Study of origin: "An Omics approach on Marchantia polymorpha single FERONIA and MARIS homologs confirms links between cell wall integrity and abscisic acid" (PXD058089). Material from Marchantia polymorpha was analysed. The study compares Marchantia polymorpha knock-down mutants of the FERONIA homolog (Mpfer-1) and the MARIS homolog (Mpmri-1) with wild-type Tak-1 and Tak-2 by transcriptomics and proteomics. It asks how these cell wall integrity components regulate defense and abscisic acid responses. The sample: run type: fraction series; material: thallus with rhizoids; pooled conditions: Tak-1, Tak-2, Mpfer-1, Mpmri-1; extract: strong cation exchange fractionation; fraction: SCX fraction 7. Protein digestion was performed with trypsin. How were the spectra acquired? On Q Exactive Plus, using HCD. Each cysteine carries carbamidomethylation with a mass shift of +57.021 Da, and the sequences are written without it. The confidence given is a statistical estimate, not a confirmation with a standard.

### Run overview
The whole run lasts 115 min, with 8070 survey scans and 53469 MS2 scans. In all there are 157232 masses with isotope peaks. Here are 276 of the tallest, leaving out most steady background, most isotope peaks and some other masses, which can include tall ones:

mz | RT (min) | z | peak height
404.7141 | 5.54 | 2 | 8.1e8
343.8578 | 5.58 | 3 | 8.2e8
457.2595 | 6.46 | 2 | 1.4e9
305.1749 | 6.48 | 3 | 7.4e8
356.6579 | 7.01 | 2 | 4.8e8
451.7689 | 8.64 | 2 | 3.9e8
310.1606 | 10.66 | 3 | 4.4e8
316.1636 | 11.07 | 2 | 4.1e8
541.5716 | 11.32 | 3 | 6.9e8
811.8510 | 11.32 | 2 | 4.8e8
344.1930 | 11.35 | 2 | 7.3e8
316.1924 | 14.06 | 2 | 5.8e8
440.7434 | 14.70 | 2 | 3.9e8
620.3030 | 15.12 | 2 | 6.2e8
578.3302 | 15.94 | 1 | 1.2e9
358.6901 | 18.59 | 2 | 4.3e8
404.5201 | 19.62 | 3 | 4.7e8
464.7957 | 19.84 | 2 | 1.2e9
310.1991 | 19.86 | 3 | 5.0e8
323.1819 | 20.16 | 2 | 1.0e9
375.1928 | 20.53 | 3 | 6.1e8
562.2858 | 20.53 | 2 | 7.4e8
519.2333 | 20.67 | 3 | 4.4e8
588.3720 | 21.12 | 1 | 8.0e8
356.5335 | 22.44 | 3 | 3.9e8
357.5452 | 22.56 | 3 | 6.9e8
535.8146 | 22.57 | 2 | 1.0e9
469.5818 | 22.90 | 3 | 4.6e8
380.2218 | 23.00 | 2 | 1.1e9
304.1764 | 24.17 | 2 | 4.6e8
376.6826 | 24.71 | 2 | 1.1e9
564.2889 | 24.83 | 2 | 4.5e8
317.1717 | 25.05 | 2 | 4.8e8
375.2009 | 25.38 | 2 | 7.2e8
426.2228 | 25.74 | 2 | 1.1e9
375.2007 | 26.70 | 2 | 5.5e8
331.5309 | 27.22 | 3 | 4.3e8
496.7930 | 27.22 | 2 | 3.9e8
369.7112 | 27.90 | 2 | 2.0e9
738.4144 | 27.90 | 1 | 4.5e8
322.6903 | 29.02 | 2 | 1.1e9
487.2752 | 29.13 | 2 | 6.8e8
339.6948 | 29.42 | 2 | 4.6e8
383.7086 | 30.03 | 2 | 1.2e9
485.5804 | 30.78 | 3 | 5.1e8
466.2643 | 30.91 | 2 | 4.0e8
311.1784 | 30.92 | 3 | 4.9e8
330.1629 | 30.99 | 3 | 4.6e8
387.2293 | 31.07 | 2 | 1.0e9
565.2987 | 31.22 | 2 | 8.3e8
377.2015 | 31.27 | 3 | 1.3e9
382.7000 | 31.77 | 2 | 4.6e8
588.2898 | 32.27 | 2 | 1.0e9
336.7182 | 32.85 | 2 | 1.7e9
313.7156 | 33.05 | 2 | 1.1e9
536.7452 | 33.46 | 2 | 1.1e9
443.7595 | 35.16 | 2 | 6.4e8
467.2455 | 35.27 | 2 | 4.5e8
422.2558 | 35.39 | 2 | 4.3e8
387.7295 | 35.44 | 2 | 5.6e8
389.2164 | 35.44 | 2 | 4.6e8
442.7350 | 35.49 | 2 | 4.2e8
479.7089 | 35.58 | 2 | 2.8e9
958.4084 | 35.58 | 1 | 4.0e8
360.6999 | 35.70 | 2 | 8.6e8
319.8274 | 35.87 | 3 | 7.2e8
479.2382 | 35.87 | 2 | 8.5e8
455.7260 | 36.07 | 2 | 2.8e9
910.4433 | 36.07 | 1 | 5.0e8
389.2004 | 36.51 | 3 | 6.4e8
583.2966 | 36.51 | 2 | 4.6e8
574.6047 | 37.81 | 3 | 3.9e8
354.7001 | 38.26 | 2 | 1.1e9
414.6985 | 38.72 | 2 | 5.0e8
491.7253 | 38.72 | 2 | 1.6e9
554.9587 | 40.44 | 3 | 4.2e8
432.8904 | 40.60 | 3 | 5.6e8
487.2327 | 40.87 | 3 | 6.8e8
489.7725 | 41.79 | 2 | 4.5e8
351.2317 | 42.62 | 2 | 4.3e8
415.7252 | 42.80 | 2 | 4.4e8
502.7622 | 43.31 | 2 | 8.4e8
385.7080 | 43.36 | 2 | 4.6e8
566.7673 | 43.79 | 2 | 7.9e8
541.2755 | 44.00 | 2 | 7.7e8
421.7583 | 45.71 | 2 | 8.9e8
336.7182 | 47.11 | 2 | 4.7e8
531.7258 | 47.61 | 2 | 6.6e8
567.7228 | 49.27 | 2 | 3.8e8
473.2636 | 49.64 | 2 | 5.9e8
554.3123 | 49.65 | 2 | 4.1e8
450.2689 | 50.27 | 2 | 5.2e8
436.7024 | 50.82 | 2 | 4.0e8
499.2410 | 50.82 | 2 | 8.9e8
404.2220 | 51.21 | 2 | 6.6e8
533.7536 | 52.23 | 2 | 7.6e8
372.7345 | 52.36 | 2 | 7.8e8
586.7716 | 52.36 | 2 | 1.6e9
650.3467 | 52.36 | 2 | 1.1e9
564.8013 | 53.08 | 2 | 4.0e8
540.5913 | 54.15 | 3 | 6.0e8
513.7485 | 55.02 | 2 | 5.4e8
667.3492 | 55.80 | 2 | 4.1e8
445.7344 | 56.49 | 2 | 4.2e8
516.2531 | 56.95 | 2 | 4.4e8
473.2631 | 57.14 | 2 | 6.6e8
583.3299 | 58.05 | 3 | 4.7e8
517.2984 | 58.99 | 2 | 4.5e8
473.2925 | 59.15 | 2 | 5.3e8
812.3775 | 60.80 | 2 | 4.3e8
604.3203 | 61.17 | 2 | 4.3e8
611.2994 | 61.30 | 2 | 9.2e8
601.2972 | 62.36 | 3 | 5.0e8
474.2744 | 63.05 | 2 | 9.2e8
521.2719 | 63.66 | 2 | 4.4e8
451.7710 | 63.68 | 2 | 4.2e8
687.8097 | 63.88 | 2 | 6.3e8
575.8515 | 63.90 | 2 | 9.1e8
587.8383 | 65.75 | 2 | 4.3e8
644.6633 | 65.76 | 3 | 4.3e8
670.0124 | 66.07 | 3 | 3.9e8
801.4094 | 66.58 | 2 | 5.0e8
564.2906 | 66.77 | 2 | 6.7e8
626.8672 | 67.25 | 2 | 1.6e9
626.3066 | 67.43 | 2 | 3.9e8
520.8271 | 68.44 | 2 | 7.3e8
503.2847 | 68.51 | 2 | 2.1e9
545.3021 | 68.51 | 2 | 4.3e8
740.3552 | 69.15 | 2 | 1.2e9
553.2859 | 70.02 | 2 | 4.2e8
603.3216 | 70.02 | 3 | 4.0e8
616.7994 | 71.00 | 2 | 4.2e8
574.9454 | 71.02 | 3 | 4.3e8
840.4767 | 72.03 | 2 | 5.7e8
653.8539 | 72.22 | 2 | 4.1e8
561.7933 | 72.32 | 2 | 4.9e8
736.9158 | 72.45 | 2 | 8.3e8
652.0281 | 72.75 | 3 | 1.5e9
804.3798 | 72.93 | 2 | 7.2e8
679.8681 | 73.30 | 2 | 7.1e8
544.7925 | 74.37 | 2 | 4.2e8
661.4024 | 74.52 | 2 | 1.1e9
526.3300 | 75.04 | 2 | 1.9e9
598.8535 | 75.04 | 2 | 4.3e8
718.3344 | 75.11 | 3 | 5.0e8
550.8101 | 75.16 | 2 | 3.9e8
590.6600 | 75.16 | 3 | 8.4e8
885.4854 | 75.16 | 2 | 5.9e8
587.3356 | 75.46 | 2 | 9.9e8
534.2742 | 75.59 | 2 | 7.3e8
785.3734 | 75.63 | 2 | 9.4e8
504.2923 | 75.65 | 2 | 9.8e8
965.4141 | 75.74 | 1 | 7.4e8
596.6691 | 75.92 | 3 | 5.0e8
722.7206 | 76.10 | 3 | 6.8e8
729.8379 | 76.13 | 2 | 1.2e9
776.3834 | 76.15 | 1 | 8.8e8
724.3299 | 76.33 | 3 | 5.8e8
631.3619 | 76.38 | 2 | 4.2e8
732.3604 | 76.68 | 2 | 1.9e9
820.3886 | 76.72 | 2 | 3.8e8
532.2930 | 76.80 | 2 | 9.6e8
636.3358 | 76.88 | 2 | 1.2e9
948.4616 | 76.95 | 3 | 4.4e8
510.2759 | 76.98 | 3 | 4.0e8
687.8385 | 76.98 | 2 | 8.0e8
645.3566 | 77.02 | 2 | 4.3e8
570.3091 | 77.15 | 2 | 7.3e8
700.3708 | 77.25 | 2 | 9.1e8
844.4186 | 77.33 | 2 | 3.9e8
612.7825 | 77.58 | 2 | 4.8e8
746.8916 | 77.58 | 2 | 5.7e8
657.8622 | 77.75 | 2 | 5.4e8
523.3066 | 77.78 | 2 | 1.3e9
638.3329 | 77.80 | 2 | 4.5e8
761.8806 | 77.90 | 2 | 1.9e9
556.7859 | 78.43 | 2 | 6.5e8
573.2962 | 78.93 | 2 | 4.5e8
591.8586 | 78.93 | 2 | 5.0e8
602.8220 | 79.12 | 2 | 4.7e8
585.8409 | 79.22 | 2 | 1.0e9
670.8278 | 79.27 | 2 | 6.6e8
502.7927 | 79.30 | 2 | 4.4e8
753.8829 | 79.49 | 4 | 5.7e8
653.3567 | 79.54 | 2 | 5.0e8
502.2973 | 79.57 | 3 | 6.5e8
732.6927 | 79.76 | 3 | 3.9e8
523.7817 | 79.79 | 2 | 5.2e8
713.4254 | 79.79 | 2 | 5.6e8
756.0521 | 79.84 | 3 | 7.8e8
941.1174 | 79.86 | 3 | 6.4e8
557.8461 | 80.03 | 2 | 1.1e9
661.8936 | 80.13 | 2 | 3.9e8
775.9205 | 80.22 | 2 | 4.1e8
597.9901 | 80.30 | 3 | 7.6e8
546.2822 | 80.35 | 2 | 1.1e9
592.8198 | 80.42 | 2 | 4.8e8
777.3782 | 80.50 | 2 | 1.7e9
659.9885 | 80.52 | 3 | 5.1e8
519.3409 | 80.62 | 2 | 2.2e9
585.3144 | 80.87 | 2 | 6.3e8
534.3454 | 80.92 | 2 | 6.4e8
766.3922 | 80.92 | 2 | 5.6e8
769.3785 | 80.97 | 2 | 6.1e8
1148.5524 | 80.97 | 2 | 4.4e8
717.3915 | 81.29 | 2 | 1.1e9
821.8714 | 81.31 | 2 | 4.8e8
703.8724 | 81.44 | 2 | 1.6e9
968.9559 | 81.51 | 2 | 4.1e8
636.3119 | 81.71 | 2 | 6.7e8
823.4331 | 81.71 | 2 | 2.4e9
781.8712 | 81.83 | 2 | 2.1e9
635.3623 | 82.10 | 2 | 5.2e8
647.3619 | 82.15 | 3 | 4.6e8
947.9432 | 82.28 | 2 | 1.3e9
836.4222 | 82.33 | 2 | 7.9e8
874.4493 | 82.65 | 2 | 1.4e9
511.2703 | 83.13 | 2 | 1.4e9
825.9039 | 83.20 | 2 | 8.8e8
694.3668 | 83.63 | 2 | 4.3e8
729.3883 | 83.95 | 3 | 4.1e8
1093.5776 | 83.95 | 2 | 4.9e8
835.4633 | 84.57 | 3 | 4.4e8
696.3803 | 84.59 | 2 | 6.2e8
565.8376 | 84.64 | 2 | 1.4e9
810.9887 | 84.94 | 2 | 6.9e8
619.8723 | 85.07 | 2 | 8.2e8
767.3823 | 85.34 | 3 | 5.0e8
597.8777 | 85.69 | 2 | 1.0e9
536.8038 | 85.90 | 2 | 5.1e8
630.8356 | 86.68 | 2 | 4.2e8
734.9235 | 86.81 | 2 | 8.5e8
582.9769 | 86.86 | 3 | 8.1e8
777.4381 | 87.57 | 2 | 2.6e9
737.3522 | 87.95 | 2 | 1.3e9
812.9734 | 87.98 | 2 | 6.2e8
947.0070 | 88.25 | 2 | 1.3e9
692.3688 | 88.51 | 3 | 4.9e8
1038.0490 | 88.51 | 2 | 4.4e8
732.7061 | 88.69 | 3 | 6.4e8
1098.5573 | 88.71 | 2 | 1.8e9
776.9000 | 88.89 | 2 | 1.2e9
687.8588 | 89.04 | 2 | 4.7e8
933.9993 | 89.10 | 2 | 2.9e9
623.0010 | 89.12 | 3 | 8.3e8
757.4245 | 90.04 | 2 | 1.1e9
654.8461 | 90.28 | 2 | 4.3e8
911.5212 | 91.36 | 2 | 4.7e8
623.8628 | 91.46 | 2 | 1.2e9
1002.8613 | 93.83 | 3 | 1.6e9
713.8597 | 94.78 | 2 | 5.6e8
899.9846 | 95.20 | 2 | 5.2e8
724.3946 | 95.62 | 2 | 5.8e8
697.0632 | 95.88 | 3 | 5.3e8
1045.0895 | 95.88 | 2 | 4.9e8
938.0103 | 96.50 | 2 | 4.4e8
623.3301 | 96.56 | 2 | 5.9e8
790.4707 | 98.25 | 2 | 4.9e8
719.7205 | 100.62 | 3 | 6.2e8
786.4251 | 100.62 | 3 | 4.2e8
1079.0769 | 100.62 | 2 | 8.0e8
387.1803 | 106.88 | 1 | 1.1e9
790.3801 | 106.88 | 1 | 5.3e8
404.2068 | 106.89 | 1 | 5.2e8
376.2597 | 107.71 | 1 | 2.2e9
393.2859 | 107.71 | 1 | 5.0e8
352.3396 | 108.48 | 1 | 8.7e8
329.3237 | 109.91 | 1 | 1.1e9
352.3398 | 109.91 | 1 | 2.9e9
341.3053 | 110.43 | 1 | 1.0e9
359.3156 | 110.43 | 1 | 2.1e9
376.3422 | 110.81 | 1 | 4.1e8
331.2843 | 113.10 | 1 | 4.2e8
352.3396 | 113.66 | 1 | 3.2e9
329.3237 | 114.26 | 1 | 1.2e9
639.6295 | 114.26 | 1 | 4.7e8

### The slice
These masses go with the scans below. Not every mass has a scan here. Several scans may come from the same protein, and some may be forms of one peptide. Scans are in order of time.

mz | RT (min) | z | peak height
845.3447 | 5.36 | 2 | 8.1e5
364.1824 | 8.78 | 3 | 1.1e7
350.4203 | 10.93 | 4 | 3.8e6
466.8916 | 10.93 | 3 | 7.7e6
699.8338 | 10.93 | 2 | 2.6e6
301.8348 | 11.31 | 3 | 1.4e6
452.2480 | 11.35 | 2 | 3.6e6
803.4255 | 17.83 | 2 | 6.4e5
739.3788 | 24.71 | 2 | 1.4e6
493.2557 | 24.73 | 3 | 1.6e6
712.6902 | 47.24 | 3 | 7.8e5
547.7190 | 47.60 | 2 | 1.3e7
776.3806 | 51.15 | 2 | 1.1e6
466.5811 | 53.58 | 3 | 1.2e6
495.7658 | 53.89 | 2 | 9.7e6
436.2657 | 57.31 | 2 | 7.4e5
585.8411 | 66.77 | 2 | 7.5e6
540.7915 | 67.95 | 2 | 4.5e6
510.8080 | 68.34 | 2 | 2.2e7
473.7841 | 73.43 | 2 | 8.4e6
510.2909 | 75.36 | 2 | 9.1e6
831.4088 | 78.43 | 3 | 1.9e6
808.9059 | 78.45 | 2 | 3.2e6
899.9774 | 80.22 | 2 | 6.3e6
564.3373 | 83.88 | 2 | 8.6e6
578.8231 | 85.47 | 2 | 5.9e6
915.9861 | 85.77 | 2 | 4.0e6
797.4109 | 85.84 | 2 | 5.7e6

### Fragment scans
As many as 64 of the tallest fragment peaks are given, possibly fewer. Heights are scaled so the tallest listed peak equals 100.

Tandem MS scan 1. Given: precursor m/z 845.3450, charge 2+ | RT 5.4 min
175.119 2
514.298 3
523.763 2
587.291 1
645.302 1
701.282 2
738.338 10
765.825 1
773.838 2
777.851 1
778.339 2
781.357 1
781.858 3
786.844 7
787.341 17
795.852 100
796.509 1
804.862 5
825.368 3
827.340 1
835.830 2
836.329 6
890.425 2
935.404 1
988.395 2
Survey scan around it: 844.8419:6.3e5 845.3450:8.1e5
First choice: unknown

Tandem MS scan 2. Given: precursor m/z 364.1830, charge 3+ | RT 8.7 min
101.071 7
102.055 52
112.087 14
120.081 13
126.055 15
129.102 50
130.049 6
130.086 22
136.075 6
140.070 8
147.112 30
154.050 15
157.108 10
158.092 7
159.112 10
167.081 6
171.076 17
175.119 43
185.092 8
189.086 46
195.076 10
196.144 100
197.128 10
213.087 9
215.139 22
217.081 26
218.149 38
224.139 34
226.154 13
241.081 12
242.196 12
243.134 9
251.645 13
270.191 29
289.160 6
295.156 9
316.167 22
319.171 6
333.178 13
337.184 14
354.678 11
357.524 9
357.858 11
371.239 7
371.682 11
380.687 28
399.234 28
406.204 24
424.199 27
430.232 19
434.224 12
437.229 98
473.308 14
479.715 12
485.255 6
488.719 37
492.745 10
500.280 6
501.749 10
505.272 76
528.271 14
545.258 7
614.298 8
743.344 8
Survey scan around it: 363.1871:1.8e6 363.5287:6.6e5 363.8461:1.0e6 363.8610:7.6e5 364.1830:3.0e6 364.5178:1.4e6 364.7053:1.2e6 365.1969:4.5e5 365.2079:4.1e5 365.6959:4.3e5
First choice: RLEEETDAK - high, 99%
Protein: V-type proton ATPase subunit G (AXG93_1988s1240, A0A176VVJ0)
What each peak is:
102.055 Imm-E
112.087 Imm-R-NH3
129.102 y1-H2O
130.086 y1-NH3
147.112 y1
218.149 y2
242.196 a2
270.191 b2
333.178 y3
371.239 a3
399.234 b3
434.224 y4
500.280 a4
528.271 b4
545.258 y5-H2O

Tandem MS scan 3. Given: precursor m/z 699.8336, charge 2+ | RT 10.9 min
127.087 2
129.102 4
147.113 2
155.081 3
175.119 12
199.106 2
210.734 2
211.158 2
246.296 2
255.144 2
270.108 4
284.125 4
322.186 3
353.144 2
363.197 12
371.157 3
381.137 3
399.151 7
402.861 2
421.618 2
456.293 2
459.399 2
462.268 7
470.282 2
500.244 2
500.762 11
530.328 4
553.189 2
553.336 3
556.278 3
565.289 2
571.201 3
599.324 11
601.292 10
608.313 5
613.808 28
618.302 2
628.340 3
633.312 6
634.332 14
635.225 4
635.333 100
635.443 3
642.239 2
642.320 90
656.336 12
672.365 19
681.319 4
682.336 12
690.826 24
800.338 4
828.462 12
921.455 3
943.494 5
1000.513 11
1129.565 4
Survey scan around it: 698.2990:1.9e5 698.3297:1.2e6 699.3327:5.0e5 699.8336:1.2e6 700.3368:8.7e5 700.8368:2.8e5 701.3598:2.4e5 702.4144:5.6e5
First choice: DGPEGDKTHVSTR - high, 99%
Protein: non-specific serine/threonine protein kinase (AXG93_1962s1450, A0A176WDH3)
What each peak is:
127.087 internal GP-CO
155.081 internal GP
175.119 y1
270.108 b3
284.125 internal GPE
363.197 y3
371.157 a4
381.137 b4-H2O
399.151 b4
462.268 y4
500.762 y9^2
553.189 b6-H2O
556.278 y10-H2O^2
565.289 y10^2
571.201 b6
599.324 y5
613.808 y11^2
633.312 y12-H2O^2
642.320 y12^2
690.826 precursor-H2O^2
800.338 b8
828.462 y7
943.494 y8
1000.513 y9
1129.565 y10

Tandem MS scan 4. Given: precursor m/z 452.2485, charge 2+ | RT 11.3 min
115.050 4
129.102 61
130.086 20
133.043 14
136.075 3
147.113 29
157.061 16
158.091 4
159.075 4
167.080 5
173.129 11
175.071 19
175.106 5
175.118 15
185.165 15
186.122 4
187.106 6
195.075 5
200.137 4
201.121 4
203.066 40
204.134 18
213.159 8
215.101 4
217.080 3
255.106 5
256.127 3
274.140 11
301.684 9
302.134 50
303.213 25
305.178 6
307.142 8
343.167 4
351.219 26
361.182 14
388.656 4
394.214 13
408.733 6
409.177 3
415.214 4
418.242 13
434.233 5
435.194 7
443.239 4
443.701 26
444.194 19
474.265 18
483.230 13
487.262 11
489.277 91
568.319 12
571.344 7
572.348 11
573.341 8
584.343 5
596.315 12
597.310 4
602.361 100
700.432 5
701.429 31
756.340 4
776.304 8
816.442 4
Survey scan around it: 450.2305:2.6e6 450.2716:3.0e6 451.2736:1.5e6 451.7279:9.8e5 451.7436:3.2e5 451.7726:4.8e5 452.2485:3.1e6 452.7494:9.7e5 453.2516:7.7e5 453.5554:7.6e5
First choice: SDVLADRK - high, 99%
Protein: G domain-containing protein (AXG93_509s1460, A0A176WAI1)
What each peak is:
129.102 y1-H2O
130.086 y1-NH3
147.113 y1
175.071 a2
185.165 internal VL-CO
187.106 internal DV-CO
203.066 b2
213.159 internal VL
215.101 internal DV
274.140 a3
301.684 y5^2
302.134 b3
303.213 y2
351.219 y6^2
408.733 y7^2
415.214 b4
418.242 y3
443.239 precursor-H2O^2
489.277 y4
602.361 y5
701.429 y6

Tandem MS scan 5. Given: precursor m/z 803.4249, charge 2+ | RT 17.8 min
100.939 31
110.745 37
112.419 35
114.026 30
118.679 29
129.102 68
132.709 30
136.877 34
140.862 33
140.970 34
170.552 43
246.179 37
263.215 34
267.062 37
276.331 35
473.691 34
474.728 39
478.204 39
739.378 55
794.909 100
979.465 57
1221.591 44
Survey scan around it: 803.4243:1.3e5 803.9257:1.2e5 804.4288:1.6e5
First choice: KKQELSSGSVDSNVK - fairly high, 90%
Protein: V-type proton ATPase subunit G (AXG93_1988s1240, A0A176VVJ0)
What each peak is:
129.102 y1-H2O
246.179 y2
739.378 y14^2
794.909 precursor-NH3^2
979.465 y10
1221.591 y12

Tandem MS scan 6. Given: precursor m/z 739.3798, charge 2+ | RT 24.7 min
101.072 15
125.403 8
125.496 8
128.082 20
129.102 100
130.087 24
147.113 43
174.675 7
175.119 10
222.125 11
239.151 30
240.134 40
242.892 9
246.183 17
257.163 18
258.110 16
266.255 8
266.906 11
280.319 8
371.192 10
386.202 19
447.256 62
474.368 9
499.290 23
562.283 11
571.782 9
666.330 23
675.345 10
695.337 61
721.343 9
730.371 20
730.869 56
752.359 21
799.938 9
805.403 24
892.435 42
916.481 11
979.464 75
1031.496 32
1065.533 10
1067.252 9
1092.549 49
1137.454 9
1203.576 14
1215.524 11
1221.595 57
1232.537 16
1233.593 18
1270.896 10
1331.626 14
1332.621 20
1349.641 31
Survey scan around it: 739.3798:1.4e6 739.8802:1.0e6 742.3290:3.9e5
Against scan 5, the neutral mass is about 128.09 Da lighter. Recurring here: scan 5's y2, y10 and y12.
First choice: KQELSSGSVDSNVK - high, 99%
Protein: V-type proton ATPase subunit G (AXG93_1988s1240, A0A176VVJ0)
What each peak is:
101.072 Imm-Q
129.102 y1-H2O
130.087 y1-NH3
147.113 y1
239.151 b2-H2O
240.134 b2-NH3
246.183 y2
257.163 b2
258.110 internal QE
371.192 internal QEL
386.202 b3
447.256 y4
499.290 b4
562.283 y5
666.330 b13^2
730.371 b7
730.869 precursor-NH3^2
805.403 y8
892.435 y9
916.481 b9
979.464 y10
1031.496 b10
1092.549 y11
1203.576 y12-H2O
1221.595 y12
1331.626 b13
1332.621 y13-NH3
1349.641 y13

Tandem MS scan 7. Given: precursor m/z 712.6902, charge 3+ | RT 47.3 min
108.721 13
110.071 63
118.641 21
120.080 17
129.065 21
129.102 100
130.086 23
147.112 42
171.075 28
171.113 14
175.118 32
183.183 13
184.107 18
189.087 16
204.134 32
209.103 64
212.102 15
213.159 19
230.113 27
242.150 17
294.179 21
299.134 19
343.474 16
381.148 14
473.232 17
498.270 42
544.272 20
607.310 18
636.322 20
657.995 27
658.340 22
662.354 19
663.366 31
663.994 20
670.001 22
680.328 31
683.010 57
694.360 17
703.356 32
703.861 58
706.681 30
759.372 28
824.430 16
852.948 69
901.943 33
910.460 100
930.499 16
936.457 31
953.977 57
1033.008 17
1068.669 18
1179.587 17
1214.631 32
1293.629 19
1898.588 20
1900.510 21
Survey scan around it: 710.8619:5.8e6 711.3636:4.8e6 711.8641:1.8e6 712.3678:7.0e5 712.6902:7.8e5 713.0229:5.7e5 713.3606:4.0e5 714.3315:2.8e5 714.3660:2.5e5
First choice: AGTSN(deam)GLQLNDKFKEEQQK - high, 99%
Protein: G domain-containing protein (AXG93_509s1460, A0A176WAI1)
What each peak is:
120.080 Imm-F
129.065 b2
129.102 y1-H2O
130.086 y1-NH3
147.112 y1
212.102 b3-H2O
230.113 b3
299.134 b4-H2O
636.322 y16^3
670.001 y17^3
703.861 y11^2
706.681 precursor-H2O^3
759.372 y12-NH3^2
824.430 y13^2
852.948 y14^2
901.943 y15-NH3^2
910.460 y15^2
936.457 y7
953.977 y16^2
1033.008 y18^2
1179.587 y9
1293.629 y10

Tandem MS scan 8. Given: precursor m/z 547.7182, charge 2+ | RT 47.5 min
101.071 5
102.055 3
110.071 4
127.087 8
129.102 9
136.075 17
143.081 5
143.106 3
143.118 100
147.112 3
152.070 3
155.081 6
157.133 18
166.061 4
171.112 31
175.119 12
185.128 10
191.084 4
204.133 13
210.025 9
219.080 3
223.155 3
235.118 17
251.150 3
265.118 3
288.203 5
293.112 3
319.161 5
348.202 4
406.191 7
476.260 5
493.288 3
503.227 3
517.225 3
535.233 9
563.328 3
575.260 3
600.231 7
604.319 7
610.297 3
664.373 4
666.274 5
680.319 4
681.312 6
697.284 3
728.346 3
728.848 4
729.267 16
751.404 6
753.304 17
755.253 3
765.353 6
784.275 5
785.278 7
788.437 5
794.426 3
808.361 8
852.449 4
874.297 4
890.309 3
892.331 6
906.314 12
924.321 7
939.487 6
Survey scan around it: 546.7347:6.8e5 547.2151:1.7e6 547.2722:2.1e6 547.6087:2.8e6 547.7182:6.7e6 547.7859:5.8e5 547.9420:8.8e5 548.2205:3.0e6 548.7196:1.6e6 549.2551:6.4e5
First choice: no reliable match

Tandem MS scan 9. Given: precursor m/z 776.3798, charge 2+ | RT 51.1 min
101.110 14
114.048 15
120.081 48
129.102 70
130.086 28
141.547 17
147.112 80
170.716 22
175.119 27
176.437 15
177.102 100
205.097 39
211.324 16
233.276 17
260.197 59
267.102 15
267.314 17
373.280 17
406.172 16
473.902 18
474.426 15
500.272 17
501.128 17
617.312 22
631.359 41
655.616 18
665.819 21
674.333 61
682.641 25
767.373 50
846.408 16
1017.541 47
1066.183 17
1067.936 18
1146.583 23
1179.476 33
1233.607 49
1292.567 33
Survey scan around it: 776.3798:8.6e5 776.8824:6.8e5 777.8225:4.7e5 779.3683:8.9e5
First choice: GFNSEEEKEELLK - high, 99%
Protein: AAA+ ATPase domain-containing protein (AXG93_1783s1130, A0A176VC03)
What each peak is:
120.081 Imm-F
129.102 y1-H2O
130.086 y1-NH3
147.112 y1
177.102 a2
205.097 b2
260.197 y2
373.280 y3
406.172 b4
500.272 y8-H2O^2
617.312 y10^2
631.359 y5
665.819 y11-NH3^2
674.333 y11^2
767.373 precursor-H2O^2
1017.541 y8
1146.583 y9
1179.476 b10
1233.607 y10
1292.567 b11

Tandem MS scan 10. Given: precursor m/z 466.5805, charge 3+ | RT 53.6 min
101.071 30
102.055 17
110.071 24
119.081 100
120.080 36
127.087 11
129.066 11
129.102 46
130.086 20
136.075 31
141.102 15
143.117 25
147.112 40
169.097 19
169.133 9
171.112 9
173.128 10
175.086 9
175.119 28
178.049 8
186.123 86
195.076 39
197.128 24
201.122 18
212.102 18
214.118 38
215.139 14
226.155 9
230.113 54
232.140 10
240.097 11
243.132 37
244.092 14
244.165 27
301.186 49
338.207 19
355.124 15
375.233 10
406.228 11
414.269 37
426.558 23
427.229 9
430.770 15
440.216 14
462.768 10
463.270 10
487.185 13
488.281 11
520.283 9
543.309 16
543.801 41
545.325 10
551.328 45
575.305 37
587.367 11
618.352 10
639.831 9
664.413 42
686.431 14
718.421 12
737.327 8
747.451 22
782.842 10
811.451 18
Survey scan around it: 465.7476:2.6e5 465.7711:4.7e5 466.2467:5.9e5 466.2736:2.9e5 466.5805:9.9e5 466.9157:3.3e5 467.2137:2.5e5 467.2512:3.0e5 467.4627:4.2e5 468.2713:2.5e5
First choice: TQQDLM(ox)IHLGPK at M+1 - high, 99%
Protein: AAA+ ATPase domain-containing protein (AXG93_1783s1130, A0A176VC03)
What each peak is:
101.071 Imm-Q
110.071 Imm-H
129.102 y1-H2O
130.086 y1-NH3
147.112 y1
212.102 b2-H2O
226.155 y2-H2O
230.113 b2
244.165 y2
301.186 y3
406.228 y7^2
414.269 y4
430.770 y8-CH4SO^2
462.768 y8^2
463.270 y8^2 13C
488.281 y9-CH4SO^2
520.283 y9^2
551.328 y5
575.305 y10-H2O^2
639.831 y11-NH3^2
664.413 y6
747.451 y7-CH4SO
811.451 y7

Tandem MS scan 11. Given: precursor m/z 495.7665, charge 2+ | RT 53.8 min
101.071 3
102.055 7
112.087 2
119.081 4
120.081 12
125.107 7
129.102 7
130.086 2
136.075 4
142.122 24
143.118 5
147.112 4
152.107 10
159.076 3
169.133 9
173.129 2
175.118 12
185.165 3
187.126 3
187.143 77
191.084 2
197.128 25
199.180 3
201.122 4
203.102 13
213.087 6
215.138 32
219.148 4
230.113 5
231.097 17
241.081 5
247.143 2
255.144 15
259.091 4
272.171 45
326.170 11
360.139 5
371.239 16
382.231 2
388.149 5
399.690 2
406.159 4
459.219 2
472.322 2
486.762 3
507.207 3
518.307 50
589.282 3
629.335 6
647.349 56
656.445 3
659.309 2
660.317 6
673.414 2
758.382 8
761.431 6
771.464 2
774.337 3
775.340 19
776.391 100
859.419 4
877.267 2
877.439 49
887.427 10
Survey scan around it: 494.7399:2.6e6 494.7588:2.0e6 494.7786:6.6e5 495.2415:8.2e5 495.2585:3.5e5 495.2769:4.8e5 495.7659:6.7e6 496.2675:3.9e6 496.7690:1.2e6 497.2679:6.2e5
First choice: LTEEFVPR - high, 99%
Protein: G domain-containing protein (AXG93_509s1460, A0A176WAI1)
What each peak is:
102.055 Imm-E
112.087 Imm-R-NH3
120.081 Imm-F
175.118 y1
187.143 a2
197.128 b2-H2O
203.102 internal TE-CO
213.087 internal TE-H2O
215.138 b2
219.148 internal FV-CO
231.097 internal TE
241.081 internal EE-H2O
247.143 internal FV
255.144 y2-NH3
259.091 internal EE
272.171 y2
326.170 b3-H2O
360.139 internal TEE
371.239 y3
388.149 internal EEF-H2O
406.159 internal EEF
486.762 precursor-H2O^2
507.207 internal TEEF
518.307 y4
629.335 y5-H2O
647.349 y5
758.382 y6-H2O
776.391 y6
877.439 y7

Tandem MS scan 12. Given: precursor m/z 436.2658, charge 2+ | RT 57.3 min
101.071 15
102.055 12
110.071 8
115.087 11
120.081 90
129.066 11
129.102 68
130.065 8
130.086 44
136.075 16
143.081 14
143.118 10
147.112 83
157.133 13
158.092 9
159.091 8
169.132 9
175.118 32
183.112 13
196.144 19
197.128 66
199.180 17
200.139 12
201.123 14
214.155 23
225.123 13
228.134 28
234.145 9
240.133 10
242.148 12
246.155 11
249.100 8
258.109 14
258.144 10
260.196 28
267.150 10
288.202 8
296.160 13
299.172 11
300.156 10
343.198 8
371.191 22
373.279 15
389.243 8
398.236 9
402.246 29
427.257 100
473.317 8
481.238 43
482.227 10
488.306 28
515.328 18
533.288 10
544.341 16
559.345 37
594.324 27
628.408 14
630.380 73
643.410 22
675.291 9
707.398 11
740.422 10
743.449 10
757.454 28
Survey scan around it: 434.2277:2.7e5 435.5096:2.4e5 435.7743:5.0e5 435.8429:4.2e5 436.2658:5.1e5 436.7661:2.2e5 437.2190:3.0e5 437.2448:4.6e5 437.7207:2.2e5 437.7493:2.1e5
First choice: QLAADILK - high, 99%
Protein: G domain-containing protein (AXG93_509s1460, A0A176WAI1)
What each peak is:
101.071 a1
115.087 internal AA-CO
129.102 y1-H2O
130.086 y1-NH3
143.081 internal AA
147.112 y1
214.155 a2
225.123 b2-NH3
242.148 b2
258.109 internal AAD
260.196 y2
296.160 b3-NH3
300.156 internal ADI
371.191 internal LAAD
373.279 y3
427.257 precursor-H2O^2
481.238 b5-H2O
482.227 b5-NH3
488.306 y4
559.345 y5
594.324 b6-H2O
630.380 y6
Likely interfering peptide: INVANIVK, charge 2, m/z 435.77; its peaks: b2 228.134, b4 398.236, y5 544.341, y6 643.410, y7 757.454

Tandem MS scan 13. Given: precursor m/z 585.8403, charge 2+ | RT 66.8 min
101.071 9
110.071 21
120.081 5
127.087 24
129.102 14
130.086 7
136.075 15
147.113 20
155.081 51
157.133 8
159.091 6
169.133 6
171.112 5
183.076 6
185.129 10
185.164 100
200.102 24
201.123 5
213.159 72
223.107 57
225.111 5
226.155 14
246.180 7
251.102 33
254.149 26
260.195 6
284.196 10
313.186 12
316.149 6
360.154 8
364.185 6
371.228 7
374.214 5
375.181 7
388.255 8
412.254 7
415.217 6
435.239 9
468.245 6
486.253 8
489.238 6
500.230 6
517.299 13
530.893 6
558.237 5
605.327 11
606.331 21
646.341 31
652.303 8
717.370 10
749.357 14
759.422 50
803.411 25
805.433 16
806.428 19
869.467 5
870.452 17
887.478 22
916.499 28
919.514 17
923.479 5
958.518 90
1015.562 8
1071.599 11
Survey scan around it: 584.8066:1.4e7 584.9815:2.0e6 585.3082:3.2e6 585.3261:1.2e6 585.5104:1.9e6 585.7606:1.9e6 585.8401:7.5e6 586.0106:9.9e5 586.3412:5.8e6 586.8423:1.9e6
First choice: VLAQIEEQLK - high, 99%
Protein: G domain-containing protein (AXG93_509s1460, A0A176WAI1)
What each peak is:
101.071 Imm-Q
129.102 y1-H2O
130.086 y1-NH3
147.113 y1
157.133 internal LA-CO
185.129 internal LA
185.164 a2
200.102 internal AQ
213.159 b2
260.195 y2
284.196 b3
313.186 internal LAQ
371.228 y3-NH3
388.255 y3
412.254 b4
435.239 y7-H2O^2
500.230 internal QIEE
517.299 y4
646.341 y5
759.422 y6
869.467 y7-H2O
870.452 y7-NH3
887.478 y7
958.518 y8
1071.599 y9

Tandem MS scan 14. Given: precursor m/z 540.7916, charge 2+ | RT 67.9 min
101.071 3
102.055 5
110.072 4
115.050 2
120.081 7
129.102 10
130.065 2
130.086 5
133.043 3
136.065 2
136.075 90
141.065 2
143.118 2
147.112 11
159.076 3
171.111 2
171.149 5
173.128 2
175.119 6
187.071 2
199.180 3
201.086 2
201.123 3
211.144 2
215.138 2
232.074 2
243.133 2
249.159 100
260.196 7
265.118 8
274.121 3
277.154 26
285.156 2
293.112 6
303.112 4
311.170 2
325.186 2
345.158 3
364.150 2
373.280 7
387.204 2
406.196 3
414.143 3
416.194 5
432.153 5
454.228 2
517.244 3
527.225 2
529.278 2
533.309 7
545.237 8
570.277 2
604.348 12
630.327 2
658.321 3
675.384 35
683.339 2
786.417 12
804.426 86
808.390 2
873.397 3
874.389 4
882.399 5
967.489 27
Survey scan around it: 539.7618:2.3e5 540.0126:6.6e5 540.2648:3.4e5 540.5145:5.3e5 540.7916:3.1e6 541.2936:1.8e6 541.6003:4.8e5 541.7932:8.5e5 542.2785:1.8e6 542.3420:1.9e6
First choice: LYEAACLLK - high, 99%
Protein: G domain-containing protein (AXG93_509s1460, A0A176WAI1)
What each peak is:
102.055 Imm-E
129.102 y1-H2O
130.086 y1-NH3
133.043 Imm-C(cam)
136.075 Imm-Y
147.112 y1
201.086 internal EA
232.074 internal AC
249.159 a2
260.196 y2
265.118 internal YE-CO
274.121 internal CL
277.154 b2
293.112 internal YE
303.112 internal AAC
345.158 internal ACL
364.150 internal YEA
373.280 y3
387.204 internal CLL
406.196 b3
416.194 internal AACL
432.153 internal EAAC
533.309 y4
604.348 y5
675.384 y6
786.417 y7-H2O
804.426 y7
967.489 y8

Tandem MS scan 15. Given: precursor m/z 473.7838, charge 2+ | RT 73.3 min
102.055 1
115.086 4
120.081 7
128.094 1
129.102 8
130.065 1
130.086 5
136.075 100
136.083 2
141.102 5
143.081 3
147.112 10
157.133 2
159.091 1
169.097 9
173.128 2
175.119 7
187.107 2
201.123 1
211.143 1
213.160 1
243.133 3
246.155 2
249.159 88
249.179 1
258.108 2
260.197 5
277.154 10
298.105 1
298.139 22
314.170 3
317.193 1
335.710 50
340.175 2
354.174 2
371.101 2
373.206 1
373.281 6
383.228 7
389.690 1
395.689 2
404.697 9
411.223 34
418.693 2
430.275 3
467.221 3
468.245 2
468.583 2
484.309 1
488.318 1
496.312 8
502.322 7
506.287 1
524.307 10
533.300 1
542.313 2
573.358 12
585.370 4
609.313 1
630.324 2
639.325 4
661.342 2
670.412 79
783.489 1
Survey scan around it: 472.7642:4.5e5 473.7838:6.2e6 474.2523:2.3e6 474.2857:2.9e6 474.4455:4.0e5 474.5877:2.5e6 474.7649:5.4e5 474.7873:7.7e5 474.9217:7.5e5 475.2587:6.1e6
First choice: YLPAELLK - high, 99%
Protein: G domain-containing protein (AXG93_509s1460, A0A176WAI1)
What each peak is:
102.055 Imm-E
129.102 y1-H2O
130.086 y1-NH3
136.075 Imm-Y
141.102 internal PA-CO
147.112 y1
169.097 internal PA
211.143 internal LP
243.133 internal EL
249.159 a2
260.197 y2
277.154 b2
298.139 internal PAE
314.170 internal AEL
335.710 y6^2
373.281 y3
411.223 internal LPAE
484.309 y4-H2O
502.322 y4
524.307 internal PAELL
573.358 y5
670.412 y6
783.489 y7

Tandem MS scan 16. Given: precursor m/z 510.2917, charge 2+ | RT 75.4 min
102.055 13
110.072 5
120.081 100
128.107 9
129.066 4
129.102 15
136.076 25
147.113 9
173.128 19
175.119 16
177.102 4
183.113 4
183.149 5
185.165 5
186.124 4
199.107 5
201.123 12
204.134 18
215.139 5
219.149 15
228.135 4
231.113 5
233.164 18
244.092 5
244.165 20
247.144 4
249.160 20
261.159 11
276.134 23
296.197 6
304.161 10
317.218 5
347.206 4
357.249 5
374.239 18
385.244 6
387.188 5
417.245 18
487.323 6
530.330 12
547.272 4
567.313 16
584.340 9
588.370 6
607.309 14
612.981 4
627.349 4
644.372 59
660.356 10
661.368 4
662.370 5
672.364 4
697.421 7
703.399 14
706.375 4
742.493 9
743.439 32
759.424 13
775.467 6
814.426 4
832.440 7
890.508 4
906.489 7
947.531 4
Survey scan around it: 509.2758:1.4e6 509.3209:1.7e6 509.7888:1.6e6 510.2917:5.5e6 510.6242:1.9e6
First choice: LFVIDEVGK - fairly high, 95%
Protein: AAA+ ATPase domain-containing protein (AXG93_1838s1080, A0A176WEX4)
What each peak is:
102.055 Imm-E
120.081 Imm-F
129.102 y1-H2O
147.113 y1
186.124 y2-H2O
204.134 y2
233.164 a2
261.159 b2
547.272 y5
660.356 y6
759.424 y7
906.489 y8
Likely interfering peptide: AGFVNLIER, charge 2, m/z 509.79; its peaks: b2 129.066, y1 175.119, b3 276.134, y2 304.161, y3 417.245, y4 530.330, y5 644.372, y6 743.439, y7 890.508, y8 947.531

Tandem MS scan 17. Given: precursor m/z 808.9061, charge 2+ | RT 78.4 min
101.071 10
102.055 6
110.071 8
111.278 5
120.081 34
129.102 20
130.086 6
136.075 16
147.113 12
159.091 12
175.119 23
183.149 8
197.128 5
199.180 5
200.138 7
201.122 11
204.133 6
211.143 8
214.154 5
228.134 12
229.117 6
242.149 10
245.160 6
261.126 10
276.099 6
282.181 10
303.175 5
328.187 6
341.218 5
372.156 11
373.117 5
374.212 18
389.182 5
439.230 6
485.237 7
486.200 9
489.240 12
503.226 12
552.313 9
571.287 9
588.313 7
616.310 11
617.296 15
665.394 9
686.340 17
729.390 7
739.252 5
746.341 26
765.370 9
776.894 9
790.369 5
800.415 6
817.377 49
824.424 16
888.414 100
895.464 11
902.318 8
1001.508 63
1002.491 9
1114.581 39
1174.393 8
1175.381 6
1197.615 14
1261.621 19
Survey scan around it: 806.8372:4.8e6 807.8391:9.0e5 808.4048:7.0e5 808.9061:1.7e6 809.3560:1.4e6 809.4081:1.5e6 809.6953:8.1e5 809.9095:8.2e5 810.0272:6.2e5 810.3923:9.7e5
First choice: GGIQM(ox)LLAAEQDAQR - high, 99%
Protein: V-type proton ATPase subunit G (AXG93_1988s1240, A0A176VVJ0)
What each peak is:
101.071 Imm-Q
102.055 Imm-E
175.119 y1
200.138 a3
214.154 internal IQ-CO
228.134 b3
242.149 internal IQ
261.126 internal M(ox)L
276.099 internal QM(ox)
303.175 y2
374.212 y3
389.182 internal IQM(ox)
439.230 b5-CH4SO
486.200 b5-NH3
489.240 y4
503.226 b5
552.313 b6-CH4SO
588.313 a6
616.310 b6
617.296 y5
665.394 b7-CH4SO
686.340 y12-H2O^2
729.390 b7
746.341 y6
817.377 y7
888.414 y8
1114.581 y10
1197.615 y11-CH4SO
1261.621 y11

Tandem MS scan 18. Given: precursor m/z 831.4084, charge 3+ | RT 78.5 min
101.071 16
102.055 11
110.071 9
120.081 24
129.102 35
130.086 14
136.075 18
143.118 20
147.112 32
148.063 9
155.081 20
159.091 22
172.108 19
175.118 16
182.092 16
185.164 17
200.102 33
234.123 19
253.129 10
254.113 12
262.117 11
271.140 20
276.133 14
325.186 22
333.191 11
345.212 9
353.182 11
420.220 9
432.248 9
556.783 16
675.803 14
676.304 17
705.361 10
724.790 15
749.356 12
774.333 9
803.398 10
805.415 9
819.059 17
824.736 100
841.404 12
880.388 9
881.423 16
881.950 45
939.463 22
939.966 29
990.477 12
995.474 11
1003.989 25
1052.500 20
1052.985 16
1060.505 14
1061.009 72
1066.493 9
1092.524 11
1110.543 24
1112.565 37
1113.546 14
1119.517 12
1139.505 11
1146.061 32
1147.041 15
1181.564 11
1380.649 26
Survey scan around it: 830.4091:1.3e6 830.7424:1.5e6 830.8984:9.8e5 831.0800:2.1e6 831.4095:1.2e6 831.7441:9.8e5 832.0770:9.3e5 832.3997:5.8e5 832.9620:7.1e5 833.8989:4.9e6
First choice: QAAVNEDGVVDRELLMQNSSWK at M+3 - low, 40% or QAAVN(deam)EDGVVDRELLMQNSSWK at M+2 - very low, 35% or QAAVNEDGVVDRELLMQN(deam)SSWK at M+2 - very low, 10%
A deamidated peptide is hard to tell from a heavier isotope of the unmodified one.
Protein: G domain-containing protein (AXG93_509s1460, A0A176WAI1)
What each peak is, taking the likeliest candidate:
101.071 a1
102.055 Imm-E
129.102 y1-H2O
130.086 y1-NH3
147.112 y1
159.091 Imm-W
172.108 a2
182.092 b2-H2O
200.102 b2
253.129 b3-H2O
254.113 b3-NH3
271.140 b3
333.191 y2
353.182 b4-NH3
420.220 y3
749.356 y6
803.398 y13^2
805.415 b15^2
824.736 precursor-NH3^3
880.388 y7
1060.505 y18^2
1061.009 y18^2 13C

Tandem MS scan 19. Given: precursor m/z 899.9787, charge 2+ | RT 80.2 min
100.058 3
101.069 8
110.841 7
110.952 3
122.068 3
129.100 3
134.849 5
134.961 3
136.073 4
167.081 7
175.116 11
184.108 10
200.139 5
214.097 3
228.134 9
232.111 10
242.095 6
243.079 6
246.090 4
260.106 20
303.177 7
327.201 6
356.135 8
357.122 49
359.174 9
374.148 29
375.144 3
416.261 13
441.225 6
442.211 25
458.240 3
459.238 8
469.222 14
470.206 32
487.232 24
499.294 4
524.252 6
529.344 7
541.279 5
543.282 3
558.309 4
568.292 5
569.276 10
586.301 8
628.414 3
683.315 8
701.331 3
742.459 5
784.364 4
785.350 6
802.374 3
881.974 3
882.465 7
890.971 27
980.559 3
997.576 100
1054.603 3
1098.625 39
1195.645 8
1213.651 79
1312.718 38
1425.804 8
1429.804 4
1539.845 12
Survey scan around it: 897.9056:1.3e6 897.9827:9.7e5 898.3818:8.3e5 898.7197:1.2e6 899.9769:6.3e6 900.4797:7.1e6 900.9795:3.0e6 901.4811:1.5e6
First choice: QMNLVDTPGTNVILQR - high, 99%
Protein: G domain-containing protein (AXG93_509s1460, A0A176WAI1)
What each peak is:
101.069 a1
175.116 y1
200.139 internal NL-CO
228.134 internal NL
232.111 a2
242.095 b2-H2O
243.079 b2-NH3
246.090 internal MN
260.106 b2
303.177 y2
327.201 internal NLV
356.135 b3-H2O
357.122 b3-NH3
359.174 internal MNL
374.148 b3
416.261 y3
458.240 internal MNLV
459.238 a4
469.222 b4-H2O
470.206 b4-NH3
487.232 b4
499.294 y9^2
529.344 y4
558.309 a5
568.292 b5-H2O
569.276 b5-NH3
586.301 b5
628.414 y5
683.315 b6-H2O
701.331 b6
742.459 y6
784.364 b7-H2O
785.350 b7-NH3
802.374 b7
890.971 precursor-H2O^2
980.559 y9-NH3
997.576 y9
1098.625 y10
1195.645 y11-H2O
1213.651 y11
1312.718 y12
1425.804 y13
1539.845 y14

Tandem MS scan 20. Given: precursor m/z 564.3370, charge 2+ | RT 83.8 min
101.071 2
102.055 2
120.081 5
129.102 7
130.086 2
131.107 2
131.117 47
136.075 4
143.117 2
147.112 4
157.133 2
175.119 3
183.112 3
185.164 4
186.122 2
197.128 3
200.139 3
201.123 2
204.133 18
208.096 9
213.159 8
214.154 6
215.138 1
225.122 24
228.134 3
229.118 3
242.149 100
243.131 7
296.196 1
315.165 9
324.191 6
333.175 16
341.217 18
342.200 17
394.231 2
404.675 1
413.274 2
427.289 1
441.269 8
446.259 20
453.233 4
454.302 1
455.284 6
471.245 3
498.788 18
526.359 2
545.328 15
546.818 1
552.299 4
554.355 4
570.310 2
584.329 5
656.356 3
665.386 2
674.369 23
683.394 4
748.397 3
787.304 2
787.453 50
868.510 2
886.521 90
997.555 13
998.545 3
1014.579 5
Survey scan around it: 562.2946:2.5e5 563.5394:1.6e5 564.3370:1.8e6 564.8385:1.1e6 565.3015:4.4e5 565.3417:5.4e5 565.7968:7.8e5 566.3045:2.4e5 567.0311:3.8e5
First choice: LQVLEVLEGK - high, 99%
Protein: G domain-containing protein (AXG93_509s1460, A0A176WAI1)
What each peak is:
101.071 Imm-Q
102.055 Imm-E
129.102 y1-H2O
130.086 y1-NH3
147.112 y1
185.164 internal VL-CO
186.122 y2-H2O
200.139 internal QV-CO
201.123 internal EV-CO
204.133 y2
213.159 internal VL
214.154 a2
215.138 internal LE-CO
225.122 b2-NH3
228.134 internal QV
229.118 internal EV
242.149 b2
243.131 internal LE
315.165 y3-H2O
324.191 b3-NH3
333.175 y3
341.217 b3
342.200 internal VLE
394.231 y7^2
441.269 internal VLEV
446.259 y4
454.302 b4
455.284 internal LEVL
471.245 internal EVLE
498.788 y9-H2O^2
545.328 y5
656.356 y6-H2O
665.386 b6-NH3
674.369 y6
787.453 y7
868.510 y8-H2O
886.521 y8
997.555 y9-NH3
1014.579 y9

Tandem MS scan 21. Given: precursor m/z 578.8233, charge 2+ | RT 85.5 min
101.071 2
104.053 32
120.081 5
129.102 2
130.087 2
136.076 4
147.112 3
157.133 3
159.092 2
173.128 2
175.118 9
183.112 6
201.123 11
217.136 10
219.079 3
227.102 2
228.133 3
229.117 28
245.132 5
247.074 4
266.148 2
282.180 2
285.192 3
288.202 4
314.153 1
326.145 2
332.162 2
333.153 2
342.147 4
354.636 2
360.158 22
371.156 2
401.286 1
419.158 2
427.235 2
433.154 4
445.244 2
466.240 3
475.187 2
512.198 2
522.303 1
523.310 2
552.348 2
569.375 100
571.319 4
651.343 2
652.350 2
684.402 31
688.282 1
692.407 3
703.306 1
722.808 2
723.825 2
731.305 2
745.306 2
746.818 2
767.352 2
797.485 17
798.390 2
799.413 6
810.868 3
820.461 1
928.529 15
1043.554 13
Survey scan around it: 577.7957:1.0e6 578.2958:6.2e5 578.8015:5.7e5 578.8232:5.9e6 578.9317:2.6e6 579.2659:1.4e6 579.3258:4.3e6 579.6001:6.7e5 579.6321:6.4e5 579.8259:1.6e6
First choice: LDMLDPALLR - high, 99%
Protein: AAA+ ATPase domain-containing protein (AXG93_1783s1130, A0A176VC03)
What each peak is:
104.053 Imm-M
175.118 y1
201.123 a2
217.136 internal ML-CO
219.079 internal DM-CO
229.117 b2
245.132 internal ML
247.074 internal DM
282.180 internal PAL
285.192 y5^2
288.202 y2
332.162 a3
342.147 b3-H2O
360.158 b3
401.286 y3
475.187 internal DMLD
552.348 y5-NH3
569.375 y5
684.402 y6
797.485 y7
928.529 y8
1043.554 y9

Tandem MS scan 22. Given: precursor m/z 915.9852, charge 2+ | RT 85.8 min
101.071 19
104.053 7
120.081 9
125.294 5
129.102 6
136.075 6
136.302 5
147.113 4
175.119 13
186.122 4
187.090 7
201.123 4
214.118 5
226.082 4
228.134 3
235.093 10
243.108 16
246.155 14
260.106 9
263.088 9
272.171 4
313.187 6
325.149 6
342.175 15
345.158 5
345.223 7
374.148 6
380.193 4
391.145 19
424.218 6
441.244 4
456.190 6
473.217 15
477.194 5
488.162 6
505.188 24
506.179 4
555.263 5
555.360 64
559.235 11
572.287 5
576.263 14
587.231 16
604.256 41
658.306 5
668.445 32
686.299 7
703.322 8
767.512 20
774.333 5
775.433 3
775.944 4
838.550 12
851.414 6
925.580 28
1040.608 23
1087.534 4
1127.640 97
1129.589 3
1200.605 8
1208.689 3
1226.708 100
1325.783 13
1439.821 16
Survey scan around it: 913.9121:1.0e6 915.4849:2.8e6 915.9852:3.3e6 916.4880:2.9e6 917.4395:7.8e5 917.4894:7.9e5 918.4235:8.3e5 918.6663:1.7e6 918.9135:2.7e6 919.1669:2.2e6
First choice: MMQNVVSDSAVLPLVAR at M+1 - high, 99%
Protein: G domain-containing protein (AXG93_509s1460, A0A176WAI1)
What each peak is:
101.071 Imm-Q
104.053 Imm-M
175.119 y1
186.122 internal NV-CO
214.118 internal NV
235.093 a2
243.108 internal QN
246.155 y2
260.106 internal MQ
263.088 b2
313.187 internal NVV
342.175 internal QNV
345.223 y3
374.148 internal MQN
391.145 b3
441.244 internal QNVV
473.217 internal MQNV
477.194 a4
488.162 b4-NH3
505.188 b4
555.360 y5
576.263 a5
587.231 b5-NH3
604.256 b5
668.445 y6
686.299 b6-NH3
703.322 b6
767.512 y7
775.433 y15-H2O^2
838.550 y8
925.580 y9
1040.608 y10
1127.640 y11
1208.689 y12-H2O
1226.708 y12
1325.783 y13
1439.821 y14

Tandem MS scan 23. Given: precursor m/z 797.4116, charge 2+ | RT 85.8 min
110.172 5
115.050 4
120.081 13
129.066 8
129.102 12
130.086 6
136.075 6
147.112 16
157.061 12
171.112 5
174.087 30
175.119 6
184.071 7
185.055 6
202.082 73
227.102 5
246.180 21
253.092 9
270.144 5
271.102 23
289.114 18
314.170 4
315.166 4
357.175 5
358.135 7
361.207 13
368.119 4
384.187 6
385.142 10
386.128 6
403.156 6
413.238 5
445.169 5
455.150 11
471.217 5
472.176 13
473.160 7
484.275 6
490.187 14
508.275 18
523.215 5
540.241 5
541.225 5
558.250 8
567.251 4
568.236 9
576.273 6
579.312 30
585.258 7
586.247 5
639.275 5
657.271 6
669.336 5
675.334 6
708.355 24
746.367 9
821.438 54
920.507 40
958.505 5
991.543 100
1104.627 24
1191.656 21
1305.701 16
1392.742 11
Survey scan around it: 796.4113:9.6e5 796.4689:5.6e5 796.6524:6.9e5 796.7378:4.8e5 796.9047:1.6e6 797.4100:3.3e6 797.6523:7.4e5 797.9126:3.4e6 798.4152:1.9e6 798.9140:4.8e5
First choice: NSSNSIAVLEAFDVK - high, 99%
Protein: G domain-containing protein (AXG93_509s1460, A0A176WAI1)
What each peak is:
120.081 Imm-F
129.102 y1-H2O
130.086 y1-NH3
147.112 y1
171.112 internal AV
174.087 a2
184.071 b2-H2O
185.055 b2-NH3
202.082 b2
246.180 y2
271.102 b3-H2O
289.114 b3
314.170 internal LEA
315.166 internal NSI
361.207 y3
385.142 b4-H2O
386.128 b4-NH3
403.156 b4
413.238 internal AVLE
472.176 b5-H2O
473.160 b5-NH3
490.187 b5
508.275 y4
579.312 y5
585.258 b6-H2O
586.247 b6-NH3
708.355 y6
821.438 y7
920.507 y8
991.543 y9
1104.627 y10
1191.656 y11
1305.701 y12
1392.742 y13

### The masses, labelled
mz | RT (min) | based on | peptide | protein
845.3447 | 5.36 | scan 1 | not assigned | -
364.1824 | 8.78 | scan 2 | RLEEETDAK | V-type proton ATPase subunit G (A0A176VVJ0)
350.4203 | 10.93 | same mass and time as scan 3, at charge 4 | DGPEGDKTHVSTR | non-specific serine/threonine protein kinase (A0A176WDH3)
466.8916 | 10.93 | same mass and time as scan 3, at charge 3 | DGPEGDKTHVSTR | non-specific serine/threonine protein kinase (A0A176WDH3)
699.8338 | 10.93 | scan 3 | DGPEGDKTHVSTR | non-specific serine/threonine protein kinase (A0A176WDH3)
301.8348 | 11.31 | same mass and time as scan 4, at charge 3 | SDVLADRK | G domain-containing protein (A0A176WAI1)
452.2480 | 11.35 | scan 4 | SDVLADRK | G domain-containing protein (A0A176WAI1)
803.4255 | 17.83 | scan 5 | KKQELSSGSVDSNVK | V-type proton ATPase subunit G (A0A176VVJ0)
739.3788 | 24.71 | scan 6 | KQELSSGSVDSNVK | V-type proton ATPase subunit G (A0A176VVJ0)
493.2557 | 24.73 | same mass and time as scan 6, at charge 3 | KQELSSGSVDSNVK | V-type proton ATPase subunit G (A0A176VVJ0)
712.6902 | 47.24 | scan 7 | AGTSN(deam)GLQLNDKFKEEQQK | G domain-containing protein (A0A176WAI1)
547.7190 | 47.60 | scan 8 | not assigned | -
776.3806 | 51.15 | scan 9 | GFNSEEEKEELLK | AAA+ ATPase domain-containing protein (A0A176VC03)
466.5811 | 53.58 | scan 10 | TQQDLM(ox)IHLGPK at M+1 | AAA+ ATPase domain-containing protein (A0A176VC03)
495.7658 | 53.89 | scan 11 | LTEEFVPR | G domain-containing protein (A0A176WAI1)
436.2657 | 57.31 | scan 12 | QLAADILK | G domain-containing protein (A0A176WAI1)
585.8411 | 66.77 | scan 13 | VLAQIEEQLK | G domain-containing protein (A0A176WAI1)
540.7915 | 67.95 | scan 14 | LYEAACLLK | G domain-containing protein (A0A176WAI1)
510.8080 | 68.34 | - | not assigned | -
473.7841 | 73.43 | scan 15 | YLPAELLK | G domain-containing protein (A0A176WAI1)
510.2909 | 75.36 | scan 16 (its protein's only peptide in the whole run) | LFVIDEVGK | AAA+ ATPase domain-containing protein (A0A176WEX4) (rests on one peptide)
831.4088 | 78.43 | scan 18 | QAAVNEDGVVDRELLMQNSSWK at M+3 (uncertain) | G domain-containing protein (A0A176WAI1)
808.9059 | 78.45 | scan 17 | GGIQM(ox)LLAAEQDAQR | V-type proton ATPase subunit G (A0A176VVJ0)
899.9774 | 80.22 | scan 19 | QMNLVDTPGTNVILQR | G domain-containing protein (A0A176WAI1)
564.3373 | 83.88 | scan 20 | LQVLEVLEGK | G domain-containing protein (A0A176WAI1)
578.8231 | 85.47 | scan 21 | LDMLDPALLR | AAA+ ATPase domain-containing protein (A0A176VC03)
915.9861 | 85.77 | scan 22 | MMQNVVSDSAVLPLVAR at M+1 | G domain-containing protein (A0A176WAI1)
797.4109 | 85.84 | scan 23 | NSSNSIAVLEAFDVK | G domain-containing protein (A0A176WAI1)

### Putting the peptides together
- Scans 2, 5, 6 and 17: 4 peptides of V-type proton ATPase subunit G (AXG93_1988s1240, A0A176VVJ0). These scans cover residues 5-19 and 56-79 of its 107 residues.
- Scans 4, 7, 11, 12, 13, 14, 15, 18, 19, 20, 22 and 23: 12 peptides of G domain-containing protein (AXG93_509s1460, A0A176WAI1). These scans cover residues 208-217, 251-259, 300-316, 570-593, 597-604, 643-650, 687-708, 755-762, 769-778 and 892-925 of its 1069 residues.
- Scans 9, 10 and 21: 3 peptides of AAA+ ATPase domain-containing protein (AXG93_1783s1130, A0A176VC03). These scans cover residues 513-522, 552-564 and 739-750 of its 898 residues.